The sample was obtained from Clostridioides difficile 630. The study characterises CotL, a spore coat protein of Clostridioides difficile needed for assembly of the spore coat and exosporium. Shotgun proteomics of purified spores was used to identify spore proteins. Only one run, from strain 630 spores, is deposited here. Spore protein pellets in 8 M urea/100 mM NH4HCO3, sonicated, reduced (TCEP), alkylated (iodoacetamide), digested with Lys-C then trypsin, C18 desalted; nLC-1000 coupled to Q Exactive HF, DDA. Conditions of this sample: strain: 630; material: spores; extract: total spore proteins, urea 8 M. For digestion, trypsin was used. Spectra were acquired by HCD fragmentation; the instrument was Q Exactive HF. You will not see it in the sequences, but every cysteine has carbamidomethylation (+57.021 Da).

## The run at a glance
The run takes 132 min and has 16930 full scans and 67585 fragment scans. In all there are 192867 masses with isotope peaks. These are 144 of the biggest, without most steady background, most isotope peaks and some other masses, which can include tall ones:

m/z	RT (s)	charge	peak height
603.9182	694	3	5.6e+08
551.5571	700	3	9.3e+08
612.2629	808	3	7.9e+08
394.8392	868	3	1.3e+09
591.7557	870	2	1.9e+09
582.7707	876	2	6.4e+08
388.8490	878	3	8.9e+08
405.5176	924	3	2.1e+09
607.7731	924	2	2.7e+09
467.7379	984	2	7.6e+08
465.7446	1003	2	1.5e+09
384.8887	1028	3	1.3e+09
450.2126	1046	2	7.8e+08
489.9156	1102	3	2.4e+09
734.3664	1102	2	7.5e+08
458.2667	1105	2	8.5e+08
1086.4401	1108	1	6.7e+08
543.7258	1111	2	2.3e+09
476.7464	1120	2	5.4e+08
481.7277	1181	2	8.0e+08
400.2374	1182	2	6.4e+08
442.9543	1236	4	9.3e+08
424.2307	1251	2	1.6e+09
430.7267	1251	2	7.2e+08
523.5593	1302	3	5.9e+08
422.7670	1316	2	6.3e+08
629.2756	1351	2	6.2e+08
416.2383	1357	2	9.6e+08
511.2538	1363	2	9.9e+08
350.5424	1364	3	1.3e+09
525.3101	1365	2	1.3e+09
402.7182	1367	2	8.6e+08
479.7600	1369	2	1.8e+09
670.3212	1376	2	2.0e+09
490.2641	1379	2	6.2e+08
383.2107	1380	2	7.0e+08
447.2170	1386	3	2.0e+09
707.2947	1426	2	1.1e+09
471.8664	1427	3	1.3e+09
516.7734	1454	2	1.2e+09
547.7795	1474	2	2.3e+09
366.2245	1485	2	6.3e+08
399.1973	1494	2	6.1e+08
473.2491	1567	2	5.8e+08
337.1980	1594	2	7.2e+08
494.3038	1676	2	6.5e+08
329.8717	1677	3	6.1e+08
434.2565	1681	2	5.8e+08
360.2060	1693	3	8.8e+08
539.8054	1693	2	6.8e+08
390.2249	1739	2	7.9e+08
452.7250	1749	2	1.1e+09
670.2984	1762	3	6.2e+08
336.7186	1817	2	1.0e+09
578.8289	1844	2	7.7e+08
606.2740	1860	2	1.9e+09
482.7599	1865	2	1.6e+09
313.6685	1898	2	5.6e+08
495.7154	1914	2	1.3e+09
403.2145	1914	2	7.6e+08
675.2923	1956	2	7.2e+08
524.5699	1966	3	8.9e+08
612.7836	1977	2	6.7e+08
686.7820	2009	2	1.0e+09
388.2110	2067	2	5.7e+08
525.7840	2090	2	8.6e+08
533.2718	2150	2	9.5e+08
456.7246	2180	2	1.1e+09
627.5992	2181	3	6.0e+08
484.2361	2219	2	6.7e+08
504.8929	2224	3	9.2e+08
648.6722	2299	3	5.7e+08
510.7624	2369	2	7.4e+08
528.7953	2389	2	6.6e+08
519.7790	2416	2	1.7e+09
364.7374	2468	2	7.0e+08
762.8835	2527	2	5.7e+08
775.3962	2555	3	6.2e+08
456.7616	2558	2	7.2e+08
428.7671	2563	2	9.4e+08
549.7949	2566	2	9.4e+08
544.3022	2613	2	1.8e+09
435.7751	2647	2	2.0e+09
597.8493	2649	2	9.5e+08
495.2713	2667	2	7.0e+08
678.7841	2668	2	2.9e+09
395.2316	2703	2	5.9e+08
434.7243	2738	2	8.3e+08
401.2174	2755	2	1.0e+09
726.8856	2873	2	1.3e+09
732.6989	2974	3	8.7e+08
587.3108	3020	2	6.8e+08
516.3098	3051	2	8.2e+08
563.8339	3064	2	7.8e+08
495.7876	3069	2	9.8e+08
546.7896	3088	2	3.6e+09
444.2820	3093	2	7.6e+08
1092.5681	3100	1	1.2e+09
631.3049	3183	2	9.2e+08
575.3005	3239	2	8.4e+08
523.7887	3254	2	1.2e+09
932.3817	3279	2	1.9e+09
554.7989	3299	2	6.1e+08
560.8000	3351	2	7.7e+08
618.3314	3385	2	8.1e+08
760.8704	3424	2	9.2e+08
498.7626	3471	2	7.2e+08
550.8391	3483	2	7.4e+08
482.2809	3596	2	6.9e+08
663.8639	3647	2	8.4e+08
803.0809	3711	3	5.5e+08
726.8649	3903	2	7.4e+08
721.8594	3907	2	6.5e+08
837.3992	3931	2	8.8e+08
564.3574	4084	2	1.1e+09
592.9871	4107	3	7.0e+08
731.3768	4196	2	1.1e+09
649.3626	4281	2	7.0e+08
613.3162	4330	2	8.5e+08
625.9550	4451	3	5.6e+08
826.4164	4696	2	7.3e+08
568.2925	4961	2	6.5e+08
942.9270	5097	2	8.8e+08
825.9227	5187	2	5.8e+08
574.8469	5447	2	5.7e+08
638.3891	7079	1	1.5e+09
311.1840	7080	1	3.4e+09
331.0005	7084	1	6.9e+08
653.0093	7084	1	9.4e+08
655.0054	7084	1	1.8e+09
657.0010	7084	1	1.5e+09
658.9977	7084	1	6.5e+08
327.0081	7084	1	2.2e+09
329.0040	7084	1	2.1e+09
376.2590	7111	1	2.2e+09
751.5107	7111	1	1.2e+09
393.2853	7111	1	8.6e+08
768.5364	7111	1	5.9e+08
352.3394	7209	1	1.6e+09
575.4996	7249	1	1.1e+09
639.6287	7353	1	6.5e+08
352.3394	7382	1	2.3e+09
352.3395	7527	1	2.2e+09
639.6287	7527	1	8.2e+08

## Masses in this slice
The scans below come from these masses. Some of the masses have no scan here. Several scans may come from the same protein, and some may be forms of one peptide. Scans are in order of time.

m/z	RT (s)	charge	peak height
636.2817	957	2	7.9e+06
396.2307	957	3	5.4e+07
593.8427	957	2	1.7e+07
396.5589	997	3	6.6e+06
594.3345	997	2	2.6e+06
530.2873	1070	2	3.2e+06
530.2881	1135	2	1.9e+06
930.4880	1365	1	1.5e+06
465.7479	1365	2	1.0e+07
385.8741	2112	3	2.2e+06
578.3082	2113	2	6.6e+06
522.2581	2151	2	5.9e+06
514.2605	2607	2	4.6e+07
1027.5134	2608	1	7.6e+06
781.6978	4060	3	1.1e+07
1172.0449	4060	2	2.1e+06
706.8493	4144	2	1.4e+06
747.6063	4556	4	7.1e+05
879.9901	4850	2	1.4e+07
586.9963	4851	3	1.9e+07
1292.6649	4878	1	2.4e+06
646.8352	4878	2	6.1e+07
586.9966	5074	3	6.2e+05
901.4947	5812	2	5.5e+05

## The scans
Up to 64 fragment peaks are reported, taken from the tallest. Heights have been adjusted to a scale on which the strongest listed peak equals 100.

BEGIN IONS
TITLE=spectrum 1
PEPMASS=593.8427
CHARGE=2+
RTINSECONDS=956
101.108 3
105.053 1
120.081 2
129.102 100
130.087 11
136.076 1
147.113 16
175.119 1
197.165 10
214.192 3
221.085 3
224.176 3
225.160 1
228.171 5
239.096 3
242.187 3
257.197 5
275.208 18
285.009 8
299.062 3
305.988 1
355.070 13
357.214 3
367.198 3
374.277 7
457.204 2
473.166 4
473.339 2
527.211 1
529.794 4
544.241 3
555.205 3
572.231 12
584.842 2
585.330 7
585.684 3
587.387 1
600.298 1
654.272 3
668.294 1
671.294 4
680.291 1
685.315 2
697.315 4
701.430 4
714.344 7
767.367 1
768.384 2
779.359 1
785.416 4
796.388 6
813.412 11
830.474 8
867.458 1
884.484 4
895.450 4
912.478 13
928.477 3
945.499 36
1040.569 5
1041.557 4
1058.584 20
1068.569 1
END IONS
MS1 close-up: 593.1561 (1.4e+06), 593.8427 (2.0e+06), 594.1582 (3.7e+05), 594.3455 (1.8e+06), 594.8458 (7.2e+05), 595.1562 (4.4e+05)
Identified fragments: 147.11 (y1 +K); 275.21 (y2 +K); 374.28 (y3 +V); 587.39 (y5 +NV); 701.43 (y6 +N); 830.47 (y7 +E); 945.50 (y8 +D); 1058.58 (y9 +I); 529.79 (y9++); 242.19 (b2 +KI); 357.21 (b3 +D); 600.30 (b5 +EN); 714.34 (b6 +N); 813.41 (b7 +V); 912.48 (b8 +V); 1040.57 (b9 +K); 129.10 (y1-H2O); 130.09 (y1-NH3); 257.20 (y2-H2O); 928.48 (y8-NH3); 1041.56 (y9-NH3); 224.18 (b2-H2O); 225.16 (b2-NH3); 697.32 (b6-NH3); 796.39 (b7-NH3); 895.45 (b8-NH3); 101.11 (a1); 214.19 (a2); 785.42 (a7); 884.48 (a8); 584.84 (parent-H2O++); 585.33 (parent-NH3++); 228.17 (VK internal); 457.20 (ENNV internal); 473.17 (DENN internal)
Call: KIDENNVVKK (confidence 99%)
Protein: Single-stranded DNA-binding protein (ssb, Q17ZY1)

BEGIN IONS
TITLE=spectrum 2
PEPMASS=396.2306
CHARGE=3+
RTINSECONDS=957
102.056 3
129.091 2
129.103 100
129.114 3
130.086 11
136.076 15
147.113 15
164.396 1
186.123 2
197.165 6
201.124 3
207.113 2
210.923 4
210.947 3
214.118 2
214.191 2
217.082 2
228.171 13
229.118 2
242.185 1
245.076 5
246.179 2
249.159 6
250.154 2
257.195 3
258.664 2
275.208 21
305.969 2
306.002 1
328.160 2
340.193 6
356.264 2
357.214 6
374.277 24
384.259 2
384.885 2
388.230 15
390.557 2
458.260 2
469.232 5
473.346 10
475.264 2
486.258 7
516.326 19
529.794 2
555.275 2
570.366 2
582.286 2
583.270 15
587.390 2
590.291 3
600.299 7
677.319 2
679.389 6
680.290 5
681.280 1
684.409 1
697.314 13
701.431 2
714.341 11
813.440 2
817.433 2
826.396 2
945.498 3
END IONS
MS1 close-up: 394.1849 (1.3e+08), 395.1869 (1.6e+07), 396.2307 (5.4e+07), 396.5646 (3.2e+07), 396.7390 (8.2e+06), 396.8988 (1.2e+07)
Same neutral mass as scan 1, at another charge and at about the same time. Shared peaks include that scan's b6, y1, y2, y3, y5, y6, y8 and y9++.
Identified fragments: 147.11 (y1 +K); 275.21 (y2 +K); 374.28 (y3 +V); 473.35 (y4 +V); 587.39 (y5 +N); 701.43 (y6 +N); 945.50 (y8 +DE); 529.79 (y9++ +I); 242.19 (b2 +KI); 357.21 (b3 +D); 486.26 (b4 +E); 600.30 (b5 +N); 714.34 (b6 +N); 129.10 (y1-H2O); 130.09 (y1-NH3); 356.26 (y3-H2O); 570.37 (y5-NH3); 684.41 (y6-NH3); 813.44 (y7-NH3); 469.23 (b4-NH3); 582.29 (b5-H2O); 583.27 (b5-NH3); 697.31 (b6-NH3); 214.19 (a2); 458.26 (a4); 390.56 (parent-NH3+++); 186.12 (NV-CO internal); 201.12 (ID-CO internal); 214.12 (NV internal); 217.08 (DE-CO internal); 228.17 (VK internal); 229.12 (ID internal); 245.08 (DE internal); 328.16 (NNV internal); 102.06 (imm. E)
Call: KIDENNVVKK (confidence 99%)
Protein: Single-stranded DNA-binding protein (ssb, Q17ZY1)

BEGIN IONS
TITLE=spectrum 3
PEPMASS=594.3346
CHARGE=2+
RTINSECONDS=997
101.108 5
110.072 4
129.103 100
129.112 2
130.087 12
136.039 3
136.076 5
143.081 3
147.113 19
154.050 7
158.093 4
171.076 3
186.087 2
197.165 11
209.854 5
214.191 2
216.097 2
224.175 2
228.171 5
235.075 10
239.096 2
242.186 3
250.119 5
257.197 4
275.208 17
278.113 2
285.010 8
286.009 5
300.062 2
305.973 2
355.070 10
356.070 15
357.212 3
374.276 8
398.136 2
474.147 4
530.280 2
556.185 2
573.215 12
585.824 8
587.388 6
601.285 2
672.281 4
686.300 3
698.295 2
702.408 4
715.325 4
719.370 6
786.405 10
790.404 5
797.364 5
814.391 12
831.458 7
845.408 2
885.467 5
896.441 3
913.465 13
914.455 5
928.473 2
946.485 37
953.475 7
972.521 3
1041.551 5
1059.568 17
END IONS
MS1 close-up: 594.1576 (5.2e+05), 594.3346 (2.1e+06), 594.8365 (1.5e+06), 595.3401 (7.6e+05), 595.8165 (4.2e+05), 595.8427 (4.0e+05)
Compared with scan 1, the neutral mass is about 0.98 Da heavier. Recurring here: scan 1's b2, b3, y1, y2, y3 and y5. Moved by the same mass: scan 1's b5 to 601.29, b6 to 715.33, b7 to 814.39, b8 to 913.47, b9 to 1041.55.
Identified fragments: 147.11 (y1 +K); 275.21 (y2 +K); 374.28 (y3 +V); 587.39 (y5 +NV); 702.41 (y6 +N[+0.9840]); 831.46 (y7 +E); 946.49 (y8 +D); 1059.57 (y9 +I); 242.19 (b2 +KI); 357.21 (b3 +D); 601.29 (b5 +EN[+0.9840]); 715.33 (b6 +N); 814.39 (b7 +V); 913.47 (b8 +V); 1041.55 (b9 +K); 129.10 (y1-H2O); 130.09 (y1-NH3); 257.20 (y2-H2O); 928.47 (y8-H2O); 224.18 (b2-H2O); 698.30 (b6-NH3); 797.36 (b7-NH3); 896.44 (b8-NH3); 101.11 (a1); 214.19 (a2); 885.47 (a8); 585.82 (parent-NH3++); 228.17 (VK internal); 474.15 (DEN[+0.9840]N internal)
Call: KIDEN[+0.9840]NVVKK (confidence 98%)
Protein: Single-stranded DNA-binding protein (ssb, Q17ZY1)

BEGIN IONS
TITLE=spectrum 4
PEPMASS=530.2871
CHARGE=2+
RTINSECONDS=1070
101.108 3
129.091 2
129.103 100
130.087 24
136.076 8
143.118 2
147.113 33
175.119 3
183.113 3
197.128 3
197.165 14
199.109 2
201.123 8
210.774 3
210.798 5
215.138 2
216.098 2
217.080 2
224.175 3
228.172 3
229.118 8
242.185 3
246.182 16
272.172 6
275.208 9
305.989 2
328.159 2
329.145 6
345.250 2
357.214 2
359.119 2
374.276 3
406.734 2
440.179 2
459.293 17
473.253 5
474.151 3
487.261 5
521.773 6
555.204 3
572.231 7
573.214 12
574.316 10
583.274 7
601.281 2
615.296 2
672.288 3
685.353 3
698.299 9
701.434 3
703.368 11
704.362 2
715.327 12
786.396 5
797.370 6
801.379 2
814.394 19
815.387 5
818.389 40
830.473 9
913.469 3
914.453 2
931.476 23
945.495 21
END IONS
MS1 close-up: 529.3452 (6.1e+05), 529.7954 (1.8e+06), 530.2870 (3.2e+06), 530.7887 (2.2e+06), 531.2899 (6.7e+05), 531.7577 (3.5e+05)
Compared with scan 3, the neutral mass is about 128.10 Da lighter. Recurring here: that scan's b2, b3, b5, b6, b7, b8 and y1. Moved by the same mass: that scan's y3 to 246.18 (y2 here), y5 to 459.29 (y4 here), y6 to 574.32 (y5 here), y7 to 703.37 (y6 here), y8 to 818.39 (y7 here).
Identified fragments: 147.11 (y1 +K); 246.18 (y2 +V); 345.25 (y3 +V); 459.29 (y4 +N); 574.32 (y5 +N[+0.9840]); 703.37 (y6 +E); 818.39 (y7 +D); 931.48 (y8 +I); 242.19 (b2 +KI); 357.21 (b3 +D); 601.28 (b5 +EN[+0.9840]); 715.33 (b6 +N); 814.39 (b7 +V); 913.47 (b8 +V); 129.10 (y1-H2O); 130.09 (y1-NH3); 228.17 (y2-H2O); 685.35 (y6-H2O); 914.45 (y8-NH3); 224.18 (b2-H2O); 583.27 (b5-H2O); 698.30 (b6-NH3); 797.37 (b7-NH3); 101.11 (a1); 786.40 (a7); 521.77 (parent-NH3++); 201.12 (ID-CO internal); 229.12 (ID internal); 329.15 (N[+0.9840]NV internal); 359.12 (EN[+0.9840]N internal); 474.15 (DEN[+0.9840]N internal)
Call: KIDEN[+0.9840]NVVK (confidence 99%)
Protein: Single-stranded DNA-binding protein (ssb, Q17ZY1)

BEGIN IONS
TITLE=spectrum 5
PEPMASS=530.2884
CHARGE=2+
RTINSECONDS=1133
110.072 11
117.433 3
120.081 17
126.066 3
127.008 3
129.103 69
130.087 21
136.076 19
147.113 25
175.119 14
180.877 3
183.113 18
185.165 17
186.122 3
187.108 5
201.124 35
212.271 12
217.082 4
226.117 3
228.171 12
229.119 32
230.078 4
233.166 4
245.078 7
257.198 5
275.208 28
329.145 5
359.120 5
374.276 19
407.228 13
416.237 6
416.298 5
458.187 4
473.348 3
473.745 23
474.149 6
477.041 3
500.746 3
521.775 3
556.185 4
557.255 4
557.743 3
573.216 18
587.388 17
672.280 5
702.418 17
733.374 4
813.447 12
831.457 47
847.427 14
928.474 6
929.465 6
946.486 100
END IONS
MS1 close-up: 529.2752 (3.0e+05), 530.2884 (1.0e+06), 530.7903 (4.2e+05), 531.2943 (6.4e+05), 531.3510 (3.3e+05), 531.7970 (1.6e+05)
Against scan 3, this peptide measures about 128.09 Da lighter. Shared peaks include scan 3's y1, y2, y3, y5, y6, y7 and y8. Shifted by that mass: scan 3's b3 to 229.12 (b2 here).
Identified fragments: 147.11 (y1 +K); 275.21 (y2 +K); 374.28 (y3 +V); 473.35 (y4 +V); 587.39 (y5 +N); 702.42 (y6 +N[+0.9840]); 831.46 (y7 +E); 416.24 (y7++); 946.49 (y8 +D); 473.75 (y8++); 229.12 (b2 +ID); 129.10 (y1-H2O); 130.09 (y1-NH3); 257.20 (y2-H2O); 813.45 (y7-H2O); 407.23 (y7-H2O++); 928.47 (y8-H2O); 929.47 (y8-NH3); 201.12 (a2); 521.78 (parent-NH3++); 217.08 (DE-CO internal); 228.17 (VK internal); 230.08 (N[+0.9840]N internal); 245.08 (DE internal); 329.15 (N[+0.9840]NV internal); 359.12 (EN[+0.9840]N internal); 458.19 (EN[+0.9840]NV internal); 474.15 (DEN[+0.9840]N internal)
Call: IDEN[+0.9840]NVVKK (confidence 98%)
Protein: Single-stranded DNA-binding protein (ssb, Q17ZY1)

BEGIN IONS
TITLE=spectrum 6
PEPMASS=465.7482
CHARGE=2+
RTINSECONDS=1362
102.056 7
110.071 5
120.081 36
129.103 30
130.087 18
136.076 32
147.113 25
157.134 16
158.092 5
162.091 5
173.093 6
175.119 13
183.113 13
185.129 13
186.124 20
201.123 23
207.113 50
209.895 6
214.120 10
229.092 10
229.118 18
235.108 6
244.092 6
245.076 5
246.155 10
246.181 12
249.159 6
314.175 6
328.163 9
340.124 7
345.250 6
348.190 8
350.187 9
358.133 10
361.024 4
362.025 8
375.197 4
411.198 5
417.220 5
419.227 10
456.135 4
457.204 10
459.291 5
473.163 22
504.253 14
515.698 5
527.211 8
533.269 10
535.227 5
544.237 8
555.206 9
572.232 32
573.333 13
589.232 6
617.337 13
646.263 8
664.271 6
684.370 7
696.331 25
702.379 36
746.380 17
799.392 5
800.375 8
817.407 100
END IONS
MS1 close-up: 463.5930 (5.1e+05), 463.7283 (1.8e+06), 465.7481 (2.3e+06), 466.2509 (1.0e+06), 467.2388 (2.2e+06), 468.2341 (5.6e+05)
Compared with scan 4, the neutral mass is about 129.08 Da lighter. Recurring here: scan 4's y1, y2, y3 and y4.
Identified fragments: 147.11 (y1 +K); 246.18 (y2 +V); 345.25 (y3 +V); 459.29 (y4 +N); 573.33 (y5 +N); 702.38 (y6 +E); 817.41 (y7 +D); 229.12 (b2 +ID); 129.10 (y1-H2O); 130.09 (y1-NH3); 684.37 (y6-H2O); 799.39 (y7-H2O); 800.38 (y7-NH3); 201.12 (a2); 328.16 (NNV internal); 340.12 (ENN-H2O internal); 358.13 (ENN internal); 457.20 (ENNV internal); 473.16 (DENN internal); 102.06 (imm. E)
Call: IDENNVVK (confidence 99%)
Protein: Single-stranded DNA-binding protein (ssb, Q17ZY1)

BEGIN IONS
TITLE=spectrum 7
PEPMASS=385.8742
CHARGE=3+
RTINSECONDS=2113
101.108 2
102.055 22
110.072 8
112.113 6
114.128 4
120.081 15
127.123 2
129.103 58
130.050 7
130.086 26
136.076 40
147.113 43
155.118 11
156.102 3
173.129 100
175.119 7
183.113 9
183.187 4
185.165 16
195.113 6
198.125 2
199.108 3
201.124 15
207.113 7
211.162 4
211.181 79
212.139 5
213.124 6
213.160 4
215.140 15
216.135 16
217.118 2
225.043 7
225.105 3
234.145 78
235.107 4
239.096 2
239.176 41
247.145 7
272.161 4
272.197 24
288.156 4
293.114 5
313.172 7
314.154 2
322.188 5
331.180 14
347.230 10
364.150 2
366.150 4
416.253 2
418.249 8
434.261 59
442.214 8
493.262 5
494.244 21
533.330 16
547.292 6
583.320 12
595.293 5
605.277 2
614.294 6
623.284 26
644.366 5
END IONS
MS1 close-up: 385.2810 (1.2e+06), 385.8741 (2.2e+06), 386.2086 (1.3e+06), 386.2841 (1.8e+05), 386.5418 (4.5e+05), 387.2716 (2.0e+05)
Identified fragments: 147.11 (y1 +K); 234.15 (y2 +S); 347.23 (y3 +I); 434.26 (y4 +S); 533.33 (y5 +V); 331.18 (b3 +KMA); 494.24 (b4 +Y); 623.28 (b5 +E); 129.10 (y1-H2O); 130.09 (y1-NH3); 216.14 (y2-H2O); 217.12 (y2-NH3); 416.25 (y4-H2O); 644.37 (y6-H2O); 313.17 (b3-H2O); 314.15 (b3-NH3); 605.28 (b5-H2O); 101.11 (a1); 595.29 (a5); 288.16 (SIS internal); 364.15 (AYE internal); 366.15 (MAY internal); 102.06 (imm. E); 136.08 (imm. Y)
Call: KMAYEVSISK (confidence 99%)
Protein: Single-stranded DNA-binding protein (ssb, Q17ZY1)

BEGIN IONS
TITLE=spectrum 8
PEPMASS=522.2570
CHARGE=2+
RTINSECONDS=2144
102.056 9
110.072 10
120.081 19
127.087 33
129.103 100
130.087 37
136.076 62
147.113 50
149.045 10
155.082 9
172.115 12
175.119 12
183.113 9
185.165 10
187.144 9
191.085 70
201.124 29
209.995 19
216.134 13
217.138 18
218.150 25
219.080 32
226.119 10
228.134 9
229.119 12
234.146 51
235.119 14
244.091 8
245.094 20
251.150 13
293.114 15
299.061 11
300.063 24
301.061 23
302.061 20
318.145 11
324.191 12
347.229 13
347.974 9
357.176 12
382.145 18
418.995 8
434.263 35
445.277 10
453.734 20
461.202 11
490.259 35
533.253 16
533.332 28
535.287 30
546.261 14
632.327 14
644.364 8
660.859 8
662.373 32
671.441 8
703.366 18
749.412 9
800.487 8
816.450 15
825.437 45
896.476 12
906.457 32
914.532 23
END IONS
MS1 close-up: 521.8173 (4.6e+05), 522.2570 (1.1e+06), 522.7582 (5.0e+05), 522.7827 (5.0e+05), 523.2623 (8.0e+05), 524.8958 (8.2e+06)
Relative to scan 7, this peptide measures about 112.10 Da lighter. Shared peaks include that scan's y1, y2, y3, y4 and y5. Moved by the same mass: scan 7's b3 to 219.08 (b2 here), b4 to 382.15 (b3 here).
Identified fragments: 147.11 (y1 +K); 234.15 (y2 +S); 347.23 (y3 +I); 434.26 (y4 +S); 533.33 (y5 +V); 662.37 (y6 +E); 825.44 (y7 +Y); 896.48 (y8 +A); 219.08 (b2 +M[+15.9949]A); 382.15 (b3 +Y); 129.10 (y1-H2O); 130.09 (y1-NH3); 216.13 (y2-H2O); 644.36 (y6-H2O); 155.08 (b2-CH4SO); 318.15 (b3-CH4SO); 546.26 (b5-CH4SO); 191.09 (a2); 490.26 (parent-CH4SO++); 102.06 (imm. E); 136.08 (imm. Y)
Call: M[+15.9949]AYEVSISK (confidence 99%)
Protein: Single-stranded DNA-binding protein (ssb, Q17ZY1)

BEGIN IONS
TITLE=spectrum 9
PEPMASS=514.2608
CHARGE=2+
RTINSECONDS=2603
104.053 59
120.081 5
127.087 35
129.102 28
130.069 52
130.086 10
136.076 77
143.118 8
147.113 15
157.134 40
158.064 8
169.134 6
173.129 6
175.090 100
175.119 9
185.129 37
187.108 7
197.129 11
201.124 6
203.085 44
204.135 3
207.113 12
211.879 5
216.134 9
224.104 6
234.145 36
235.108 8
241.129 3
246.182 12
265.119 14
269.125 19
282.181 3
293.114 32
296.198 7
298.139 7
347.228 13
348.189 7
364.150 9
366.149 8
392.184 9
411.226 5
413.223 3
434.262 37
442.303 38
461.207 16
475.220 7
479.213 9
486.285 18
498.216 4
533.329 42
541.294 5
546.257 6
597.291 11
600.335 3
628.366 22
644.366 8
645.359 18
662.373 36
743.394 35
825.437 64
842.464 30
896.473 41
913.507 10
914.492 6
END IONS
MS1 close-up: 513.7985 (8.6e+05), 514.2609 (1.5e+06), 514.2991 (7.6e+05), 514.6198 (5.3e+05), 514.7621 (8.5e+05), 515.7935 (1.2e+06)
Relative to scan 8, this peptide measures about 15.99 Da lighter. The peaks in common include that scan's y1, y2, y3, y4, y5, y6, y7 and y8. Shifted by that mass: that scan's b2 to 203.09, b3 to 366.15.
Identified fragments: 147.11 (y1 +K); 234.15 (y2 +S); 347.23 (y3 +I); 434.26 (y4 +S); 533.33 (y5 +V); 662.37 (y6 +E); 825.44 (y7 +Y); 413.22 (y7++); 896.47 (y8 +A); 203.09 (b2 +MA); 366.15 (b3 +Y); 129.10 (y1-H2O); 130.09 (y1-NH3); 216.13 (y2-H2O); 644.37 (y6-H2O); 175.09 (a2); 173.13 (SI-CO internal); 187.11 (VS internal); 201.12 (SI internal); 207.11 (AY-CO internal); 235.11 (AY internal); 265.12 (YE-CO internal); 293.11 (YE internal); 364.15 (AYE internal); 392.18 (YEV internal); 479.21 (YEVS internal); 104.05 (imm. M); 136.08 (imm. Y)
Call: MAYEVSISK (confidence 99%)
Protein: Single-stranded DNA-binding protein (ssb, Q17ZY1)

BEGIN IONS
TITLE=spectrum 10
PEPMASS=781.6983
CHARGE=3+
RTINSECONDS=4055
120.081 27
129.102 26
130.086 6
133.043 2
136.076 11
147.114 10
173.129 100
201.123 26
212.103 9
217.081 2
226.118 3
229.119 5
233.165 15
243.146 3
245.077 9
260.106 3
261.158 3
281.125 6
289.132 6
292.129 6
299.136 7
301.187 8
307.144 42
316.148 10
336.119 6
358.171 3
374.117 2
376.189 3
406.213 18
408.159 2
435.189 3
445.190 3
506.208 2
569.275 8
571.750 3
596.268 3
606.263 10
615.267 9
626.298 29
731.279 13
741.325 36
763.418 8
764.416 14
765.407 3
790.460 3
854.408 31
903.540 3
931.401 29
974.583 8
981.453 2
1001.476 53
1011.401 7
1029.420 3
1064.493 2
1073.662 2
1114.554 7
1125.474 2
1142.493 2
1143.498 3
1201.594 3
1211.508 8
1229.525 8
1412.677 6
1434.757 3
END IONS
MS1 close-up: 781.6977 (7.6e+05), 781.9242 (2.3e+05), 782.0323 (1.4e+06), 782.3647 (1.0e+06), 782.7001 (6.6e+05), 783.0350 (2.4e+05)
Identified fragments: 147.11 (y1 +K); 307.14 (y2 +C); 406.21 (y3 +V); 569.28 (y4 +Y); 626.30 (y5 +G); 741.33 (y6 +D); 854.41 (y7 +L); 1001.48 (y8 +F); 1114.55 (y9 +I); 1201.59 (y10 +S); 1412.68 (y12 +PN); 201.12 (b2 +SI); 316.15 (b3 +D); 445.19 (b4 +E); 931.40 (b8); 1142.49 (b10 +PN); 571.75 (b10++); 1229.53 (b11 +S); 615.27 (b11++); 129.10 (y1-H2O); 130.09 (y1-NH3); 289.13 (y2-H2O); 1125.47 (b10-NH3); 1211.51 (b11-H2O); 606.26 (b11-H2O++); 173.13 (a2); 212.10 (PN internal); 217.08 (DE-CO internal); 229.12 (ID internal); 233.17 (IF-CO internal); 243.15 (NK internal); 245.08 (DE internal); 260.11 (VC internal); 261.16 (IF internal); 281.13 (PNS-H2O internal); 299.14 (PNS internal); 336.12 (DGY internal); 358.17 (NKD internal); 374.12 (DEE internal); 376.19 (FLD internal); 435.19 (DGYV internal); 120.08 (imm. F); 133.04 (imm. C(cam)); 136.08 (imm. Y); 1143.50 (b10 isotope)
Call: SIDEENKDPNSIFLDGYVCK (confidence 99%)
Protein: Single-stranded DNA-binding protein (ssb, Q17ZY1)

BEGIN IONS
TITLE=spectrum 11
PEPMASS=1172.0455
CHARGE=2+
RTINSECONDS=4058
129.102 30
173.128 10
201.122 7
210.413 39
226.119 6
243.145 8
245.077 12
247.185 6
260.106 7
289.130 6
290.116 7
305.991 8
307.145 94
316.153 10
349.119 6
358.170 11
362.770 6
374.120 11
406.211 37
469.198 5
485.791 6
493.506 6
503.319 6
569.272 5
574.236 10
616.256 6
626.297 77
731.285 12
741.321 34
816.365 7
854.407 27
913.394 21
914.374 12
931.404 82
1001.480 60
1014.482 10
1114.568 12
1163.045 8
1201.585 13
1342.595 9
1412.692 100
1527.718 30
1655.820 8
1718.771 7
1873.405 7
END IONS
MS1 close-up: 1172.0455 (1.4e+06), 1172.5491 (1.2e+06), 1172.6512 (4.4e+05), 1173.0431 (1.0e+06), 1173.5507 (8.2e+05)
The same neutral mass as scan 10, in a different charge state and at about the same time. Recurring here: that scan's y4, y5, y6, y7, y8, y9, y10 and y12.
Identified fragments: 307.15 (y2 +CK); 406.21 (y3 +V); 569.27 (y4 +Y); 626.30 (y5 +G); 741.32 (y6 +D); 854.41 (y7 +L); 1001.48 (y8 +F); 1114.57 (y9 +I); 1201.59 (y10 +S); 1412.69 (y12 +PN); 1527.72 (y13 +D); 1655.82 (y14 +K); 1014.48 (y17++ +EEN); 201.12 (b2 +SI); 316.15 (b3 +D); 574.24 (b5 +EE); 816.37 (b7 +NK); 931.40 (b8 +D); 1342.60 (b12); 129.10 (y1-H2O); 290.12 (y2-NH3); 913.39 (b8-H2O); 914.37 (b8-NH3); 173.13 (a2); 1163.05 (parent-H2O++); 243.15 (NK internal); 245.08 (DE internal); 260.11 (VC internal); 358.17 (NKD internal); 374.12 (DEE internal)
Call: SIDEENKDPNSIFLDGYVCK (confidence 99%)
Protein: Single-stranded DNA-binding protein (ssb, Q17ZY1)

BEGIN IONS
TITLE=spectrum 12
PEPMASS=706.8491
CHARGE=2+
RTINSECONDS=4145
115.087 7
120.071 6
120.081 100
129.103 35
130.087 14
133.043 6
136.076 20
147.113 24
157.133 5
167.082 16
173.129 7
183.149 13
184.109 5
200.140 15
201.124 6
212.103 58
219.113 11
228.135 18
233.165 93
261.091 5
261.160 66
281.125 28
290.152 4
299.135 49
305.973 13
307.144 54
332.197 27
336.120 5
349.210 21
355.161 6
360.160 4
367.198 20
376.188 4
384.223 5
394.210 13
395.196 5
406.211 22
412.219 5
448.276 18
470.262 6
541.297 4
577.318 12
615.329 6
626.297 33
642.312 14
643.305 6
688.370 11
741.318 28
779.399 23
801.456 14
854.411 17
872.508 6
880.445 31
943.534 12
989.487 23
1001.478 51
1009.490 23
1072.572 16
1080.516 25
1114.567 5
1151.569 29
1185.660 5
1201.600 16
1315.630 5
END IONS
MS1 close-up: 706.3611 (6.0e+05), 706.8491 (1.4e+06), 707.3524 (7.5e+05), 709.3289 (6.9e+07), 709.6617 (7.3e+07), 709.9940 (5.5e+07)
Relative to scan 10, this peptide measures about 930.39 Da lighter. Shared peaks include scan 10's y2, y3, y5, y6, y7, y8, y9 and y10. Shifted by that mass: scan 10's b10 to 212.10 (b2 here), b11 to 299.14 (b3 here).
Identified fragments: 147.11 (y1 +K); 307.14 (y2 +C); 406.21 (y3 +V); 626.30 (y5 +GY); 741.32 (y6 +D); 854.41 (y7 +L); 1001.48 (y8 +F); 1114.57 (y9 +I); 1201.60 (y10 +S); 1315.63 (y11 +N); 212.10 (b2 +PN); 299.14 (b3 +S); 412.22 (b4 +I); 129.10 (y1-H2O); 130.09 (y1-NH3); 281.13 (b3-H2O); 394.21 (b4-H2O); 395.20 (b4-NH3); 989.49 (b9-H2O); 184.11 (a2); 384.22 (a4); 173.13 (SI-CO internal); 201.12 (SI internal); 233.17 (IF-CO internal); 261.16 (IF internal); 336.12 (DGY internal); 376.19 (FLD internal); 120.08 (imm. F); 133.04 (imm. C(cam)); 136.08 (imm. Y)
Call: PNSIFLDGYVCK (confidence 99%)
Protein: Single-stranded DNA-binding protein (ssb, Q17ZY1)

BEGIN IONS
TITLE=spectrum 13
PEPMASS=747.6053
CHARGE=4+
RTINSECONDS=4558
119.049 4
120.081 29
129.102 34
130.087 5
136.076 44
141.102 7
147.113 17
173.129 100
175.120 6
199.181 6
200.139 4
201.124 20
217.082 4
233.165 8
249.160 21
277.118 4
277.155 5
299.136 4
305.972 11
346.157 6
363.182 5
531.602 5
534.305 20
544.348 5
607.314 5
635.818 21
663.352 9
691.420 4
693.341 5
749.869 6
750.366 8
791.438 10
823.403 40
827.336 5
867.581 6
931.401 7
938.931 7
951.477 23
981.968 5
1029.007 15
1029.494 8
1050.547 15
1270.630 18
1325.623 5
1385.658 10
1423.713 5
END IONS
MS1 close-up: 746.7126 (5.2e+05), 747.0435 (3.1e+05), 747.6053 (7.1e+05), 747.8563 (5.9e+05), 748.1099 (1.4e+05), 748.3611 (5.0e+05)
Against scan 11, the neutral mass is about 644.32 Da heavier. Shared peaks include that scan's b2 and b8. Moved by the same mass: that scan's y2 to 951.48 (y7 here), y3 to 1050.55 (y8 here), y5 to 1270.63 (y10 here), y6 to 1385.66 (y11 here).
Identified fragments: 175.12 (y1 +R); 534.31 (y4 +PVY); 663.35 (y5 +E); 791.44 (y6 +K); 951.48 (y7 +C); 1050.55 (y8 +V); 607.31 (y9++ +Y); 1270.63 (y10 +G); 635.82 (y10++); 1385.66 (y11 +D); 693.34 (y11++); 749.87 (y12++ +L); 823.40 (y13++ +F); 1029.01 (y17++); 201.12 (b2 +SI); 931.40 (b8); 1325.62 (b23++); 173.13 (a2); 299.14 (PNS internal); 120.08 (imm. F); 136.08 (imm. Y); 750.37 (y12++ isotope)
Call: SIDEENKDPNSIFLDGYVCKEPVYR (confidence 99%)
Protein: Single-stranded DNA-binding protein (ssb, Q17ZY1)

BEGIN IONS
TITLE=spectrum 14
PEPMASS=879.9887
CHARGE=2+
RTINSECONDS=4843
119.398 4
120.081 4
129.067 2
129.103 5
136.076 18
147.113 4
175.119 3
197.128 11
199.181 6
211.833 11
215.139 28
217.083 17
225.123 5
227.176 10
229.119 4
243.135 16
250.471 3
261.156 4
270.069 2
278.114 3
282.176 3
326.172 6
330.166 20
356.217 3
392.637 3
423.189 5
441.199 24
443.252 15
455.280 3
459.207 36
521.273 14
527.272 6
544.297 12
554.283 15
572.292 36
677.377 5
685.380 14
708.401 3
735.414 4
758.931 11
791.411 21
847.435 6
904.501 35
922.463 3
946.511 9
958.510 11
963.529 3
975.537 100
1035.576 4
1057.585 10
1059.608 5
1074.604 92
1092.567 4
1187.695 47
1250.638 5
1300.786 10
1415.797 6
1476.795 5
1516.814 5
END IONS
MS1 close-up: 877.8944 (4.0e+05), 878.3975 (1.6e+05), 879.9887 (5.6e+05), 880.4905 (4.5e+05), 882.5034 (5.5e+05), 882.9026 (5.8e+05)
Identified fragments: 147.11 (y1 +K); 261.16 (y2 +N); 521.27 (y4 +PY); 677.38 (y5 +R); 791.41 (y6 +N); 904.50 (y7 +I); 975.54 (y8 +A); 1074.60 (y9 +V); 1187.70 (y10 +L); 1300.79 (y11 +L); 1415.80 (y12 +D); 708.40 (y12++); 758.93 (y13++ +T); 243.14 (b2 +EI); 459.21 (b4 +TD); 572.29 (b5 +L); 685.38 (b6 +L); 129.10 (y1-H2O); 958.51 (y8-NH3); 1057.59 (y9-NH3); 225.12 (b2-H2O); 326.17 (b3-H2O); 441.20 (b4-H2O); 554.28 (b5-H2O); 215.14 (a2); 544.30 (a5); 199.18 (LL-CO internal); 217.08 (TD internal); 227.18 (LL internal); 229.12 (DL internal); 278.11 (YN internal); 330.17 (ITD internal); 443.25 (ITDL internal); 136.08 (imm. Y)
Call: EITDLLVAINRPYNK (confidence 99%)
Protein: Single-stranded DNA-binding protein (ssb, Q17ZY1)

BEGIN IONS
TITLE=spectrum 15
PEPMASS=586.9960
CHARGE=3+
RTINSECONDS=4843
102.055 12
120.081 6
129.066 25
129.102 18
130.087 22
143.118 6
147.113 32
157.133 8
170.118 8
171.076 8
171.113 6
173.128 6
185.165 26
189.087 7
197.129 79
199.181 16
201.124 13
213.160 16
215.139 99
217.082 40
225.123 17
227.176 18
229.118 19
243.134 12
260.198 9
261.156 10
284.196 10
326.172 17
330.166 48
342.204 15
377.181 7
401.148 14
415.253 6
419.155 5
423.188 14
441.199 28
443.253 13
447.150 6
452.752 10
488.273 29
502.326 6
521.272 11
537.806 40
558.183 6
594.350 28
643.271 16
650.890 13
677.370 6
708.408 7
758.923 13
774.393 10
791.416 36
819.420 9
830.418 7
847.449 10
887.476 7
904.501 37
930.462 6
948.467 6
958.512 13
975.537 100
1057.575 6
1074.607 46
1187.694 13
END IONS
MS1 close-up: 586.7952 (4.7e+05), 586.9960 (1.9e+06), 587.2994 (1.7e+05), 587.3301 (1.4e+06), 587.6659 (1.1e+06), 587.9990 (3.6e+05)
The same neutral mass as scan 14, at another charge and at about the same time. Shared peaks include scan 14's y5, y6, y7, y8, y9, y10, y12++ and y13++.
Identified fragments: 147.11 (y1 +K); 261.16 (y2 +N); 521.27 (y4 +PY); 677.37 (y5 +R); 791.42 (y6 +N); 904.50 (y7 +I); 452.75 (y7++); 975.54 (y8 +A); 488.27 (y8++); 1074.61 (y9 +V); 537.81 (y9++); 1187.69 (y10 +L); 594.35 (y10++); 650.89 (y11++ +L); 708.41 (y12++ +D); 758.92 (y13++ +T); 243.13 (b2 +EI); 129.10 (y1-H2O); 130.09 (y1-NH3); 774.39 (y6-NH3); 887.48 (y7-NH3); 958.51 (y8-NH3); 1057.58 (y9-NH3); 225.12 (b2-H2O); 326.17 (b3-H2O); 441.20 (b4-H2O); 102.06 (a1); 215.14 (a2); 143.12 (VA-CO internal); 171.11 (VA internal); 185.17 (LV-CO internal); 189.09 (TD-CO internal); 199.18 (LL-CO internal); 201.12 (DL-CO internal); 213.16 (LV internal); 217.08 (TD internal); 227.18 (LL internal); 229.12 (DL internal); 284.20 (LVA internal); 330.17 (ITD internal); 342.20 (DLL internal); 443.25 (ITDL internal)
Call: EITDLLVAINRPYNK (confidence 99%)
Protein: Single-stranded DNA-binding protein (ssb, Q17ZY1)

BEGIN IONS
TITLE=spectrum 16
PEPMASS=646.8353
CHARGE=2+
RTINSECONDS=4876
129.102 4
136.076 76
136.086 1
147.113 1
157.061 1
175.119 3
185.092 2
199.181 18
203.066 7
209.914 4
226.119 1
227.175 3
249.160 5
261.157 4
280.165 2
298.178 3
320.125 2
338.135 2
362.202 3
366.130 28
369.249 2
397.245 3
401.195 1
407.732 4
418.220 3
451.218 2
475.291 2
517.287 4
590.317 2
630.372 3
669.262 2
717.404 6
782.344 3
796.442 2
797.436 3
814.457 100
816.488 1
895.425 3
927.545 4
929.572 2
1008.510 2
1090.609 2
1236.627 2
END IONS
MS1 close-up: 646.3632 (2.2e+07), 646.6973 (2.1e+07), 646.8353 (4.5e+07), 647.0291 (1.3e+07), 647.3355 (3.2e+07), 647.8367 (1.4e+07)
Identified fragments: 175.12 (y1 +R); 418.22 (y3 +WG); 517.29 (y4 +V); 630.37 (y5 +I); 717.40 (y6 +S); 814.46 (y7 +P); 407.73 (y7++); 927.55 (y8 +I); 1090.61 (y9 +Y); 203.07 (b2 +SD); 366.13 (b3 +Y); 401.20 (y3-NH3); 796.44 (y7-H2O); 797.44 (y7-NH3); 338.14 (a3); 185.09 (PS internal); 280.17 (IPS-H2O internal); 298.18 (IPS internal); 397.25 (PSIV internal); 136.08 (imm. Y)
Call: SDYIPSIVWGR (confidence 99%)
Protein: Single-stranded DNA-binding protein (ssb, Q17ZY1)
Likely interfering peptide: LISGGTDNHLILLDLTNK, charge 3, m/z 646.36; its peaks: 147.11 (y1); 227.18 (b2); 261.16 (y2); 362.20 (y3); 475.29 (y4); 590.32 (y5); 816.49 (y7); 895.43 (b9); 929.57 (y8); 1008.51 (b10)

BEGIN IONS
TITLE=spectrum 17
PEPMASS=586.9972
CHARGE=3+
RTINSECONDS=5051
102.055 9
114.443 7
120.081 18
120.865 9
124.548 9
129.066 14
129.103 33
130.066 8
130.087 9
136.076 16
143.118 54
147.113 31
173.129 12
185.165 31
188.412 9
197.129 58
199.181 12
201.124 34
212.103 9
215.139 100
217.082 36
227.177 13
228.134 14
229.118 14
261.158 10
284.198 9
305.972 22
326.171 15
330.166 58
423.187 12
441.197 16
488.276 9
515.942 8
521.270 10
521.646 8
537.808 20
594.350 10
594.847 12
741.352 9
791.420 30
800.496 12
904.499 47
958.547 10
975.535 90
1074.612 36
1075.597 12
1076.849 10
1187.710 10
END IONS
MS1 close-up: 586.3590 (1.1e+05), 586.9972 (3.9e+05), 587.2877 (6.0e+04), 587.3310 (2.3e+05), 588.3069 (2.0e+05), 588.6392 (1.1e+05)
Same precursor as scan 15, but 3 min later. The peaks in common include that scan's y6, y7, y8, y8++, y9, y9++, y10 and y10++.
Identified fragments: 147.11 (y1 +K); 261.16 (y2 +N); 521.27 (y4 +PY); 791.42 (y6 +NR); 904.50 (y7 +I); 975.54 (y8 +A); 488.28 (y8++); 1074.61 (y9 +V); 537.81 (y9++); 1187.71 (y10 +L); 594.35 (y10++); 129.10 (y1-H2O); 130.09 (y1-NH3); 326.17 (b3-H2O); 441.20 (b4-H2O); 102.06 (a1); 215.14 (a2); 199.18 (LL-CO internal); 201.12 (DL-CO internal); 217.08 (TD internal); 227.18 (LL internal); 228.13 (IN internal); 229.12 (DL internal); 284.20 (LVA internal); 330.17 (ITD internal); 136.08 (imm. Y); 594.85 (y10++ isotope)
Call: EITDLLVAINRPYNK (confidence 99%)
Protein: Single-stranded DNA-binding protein (ssb, Q17ZY1)

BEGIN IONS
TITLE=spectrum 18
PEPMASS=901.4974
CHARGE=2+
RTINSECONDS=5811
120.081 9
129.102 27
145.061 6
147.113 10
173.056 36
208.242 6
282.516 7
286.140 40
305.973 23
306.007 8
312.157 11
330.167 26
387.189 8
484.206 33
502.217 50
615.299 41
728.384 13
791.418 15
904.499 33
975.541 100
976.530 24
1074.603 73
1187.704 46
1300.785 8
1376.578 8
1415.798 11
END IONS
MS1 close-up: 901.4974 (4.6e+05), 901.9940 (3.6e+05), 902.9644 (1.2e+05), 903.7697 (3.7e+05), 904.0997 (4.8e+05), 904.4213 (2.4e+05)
Compared with scan 17, the neutral mass is about 43.01 Da heavier. Shared peaks include scan 17's y1, y6, y7, y8, y9 and y10.
Identified fragments: 147.11 (y1 +K); 791.42 (y6); 904.50 (y7 +I); 975.54 (y8 +A); 1074.60 (y9 +V); 1187.70 (y10 +L); 1300.79 (y11 +L); 1415.80 (y12 +D); 173.06 (b1 +[+43.0058]-E); 286.14 (b2 +I); 387.19 (b3 +T); 502.22 (b4 +D); 615.30 (b5 +L); 728.38 (b6 +L); 129.10 (y1-H2O); 484.21 (b4-H2O); 145.06 (a1); 312.16 (ITD-H2O internal); 330.17 (ITD internal)
Call: [+43.0058]-EITDLLVAINRPYNK (confidence 90%)
Protein: Single-stranded DNA-binding protein (ssb, Q17ZY1)

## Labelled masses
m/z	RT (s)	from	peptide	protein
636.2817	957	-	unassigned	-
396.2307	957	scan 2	KIDENNVVKK	ssb
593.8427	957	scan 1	KIDENNVVKK	ssb
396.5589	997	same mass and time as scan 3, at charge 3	KIDEN[+0.9840]NVVKK	ssb
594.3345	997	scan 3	KIDEN[+0.9840]NVVKK	ssb
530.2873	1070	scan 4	KIDEN[+0.9840]NVVK	ssb
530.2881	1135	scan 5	IDEN[+0.9840]NVVKK	ssb
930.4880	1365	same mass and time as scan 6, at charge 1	IDENNVVK	ssb
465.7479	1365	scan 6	IDENNVVK	ssb
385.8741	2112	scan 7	KMAYEVSISK	ssb
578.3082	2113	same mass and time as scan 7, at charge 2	KMAYEVSISK	ssb
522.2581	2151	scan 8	M[+15.9949]AYEVSISK	ssb
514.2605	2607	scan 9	MAYEVSISK	ssb
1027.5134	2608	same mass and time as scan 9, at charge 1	MAYEVSISK	ssb
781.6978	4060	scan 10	SIDEENKDPNSIFLDGYVCK	ssb
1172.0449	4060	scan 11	SIDEENKDPNSIFLDGYVCK	ssb
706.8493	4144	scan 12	PNSIFLDGYVCK	ssb
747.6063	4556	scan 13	SIDEENKDPNSIFLDGYVCKEPVYR	ssb
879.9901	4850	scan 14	EITDLLVAINRPYNK	ssb
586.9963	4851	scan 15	EITDLLVAINRPYNK	ssb
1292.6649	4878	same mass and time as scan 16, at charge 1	SDYIPSIVWGR	ssb
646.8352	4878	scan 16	SDYIPSIVWGR	ssb
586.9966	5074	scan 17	EITDLLVAINRPYNK	ssb
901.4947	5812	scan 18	[+43.0058]-EITDLLVAINRPYNK	ssb

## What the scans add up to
- Scans 1, 2, 3, 4, 5, 6, 7, 8, 9, 10, 11, 12, 13, 14, 15, 16, 17 and 18: 11 peptides of Single-stranded DNA-binding protein (ssb, Q17ZY1). These scans cover residues 99-123, 130-155 and 183-201 of its 211 residues.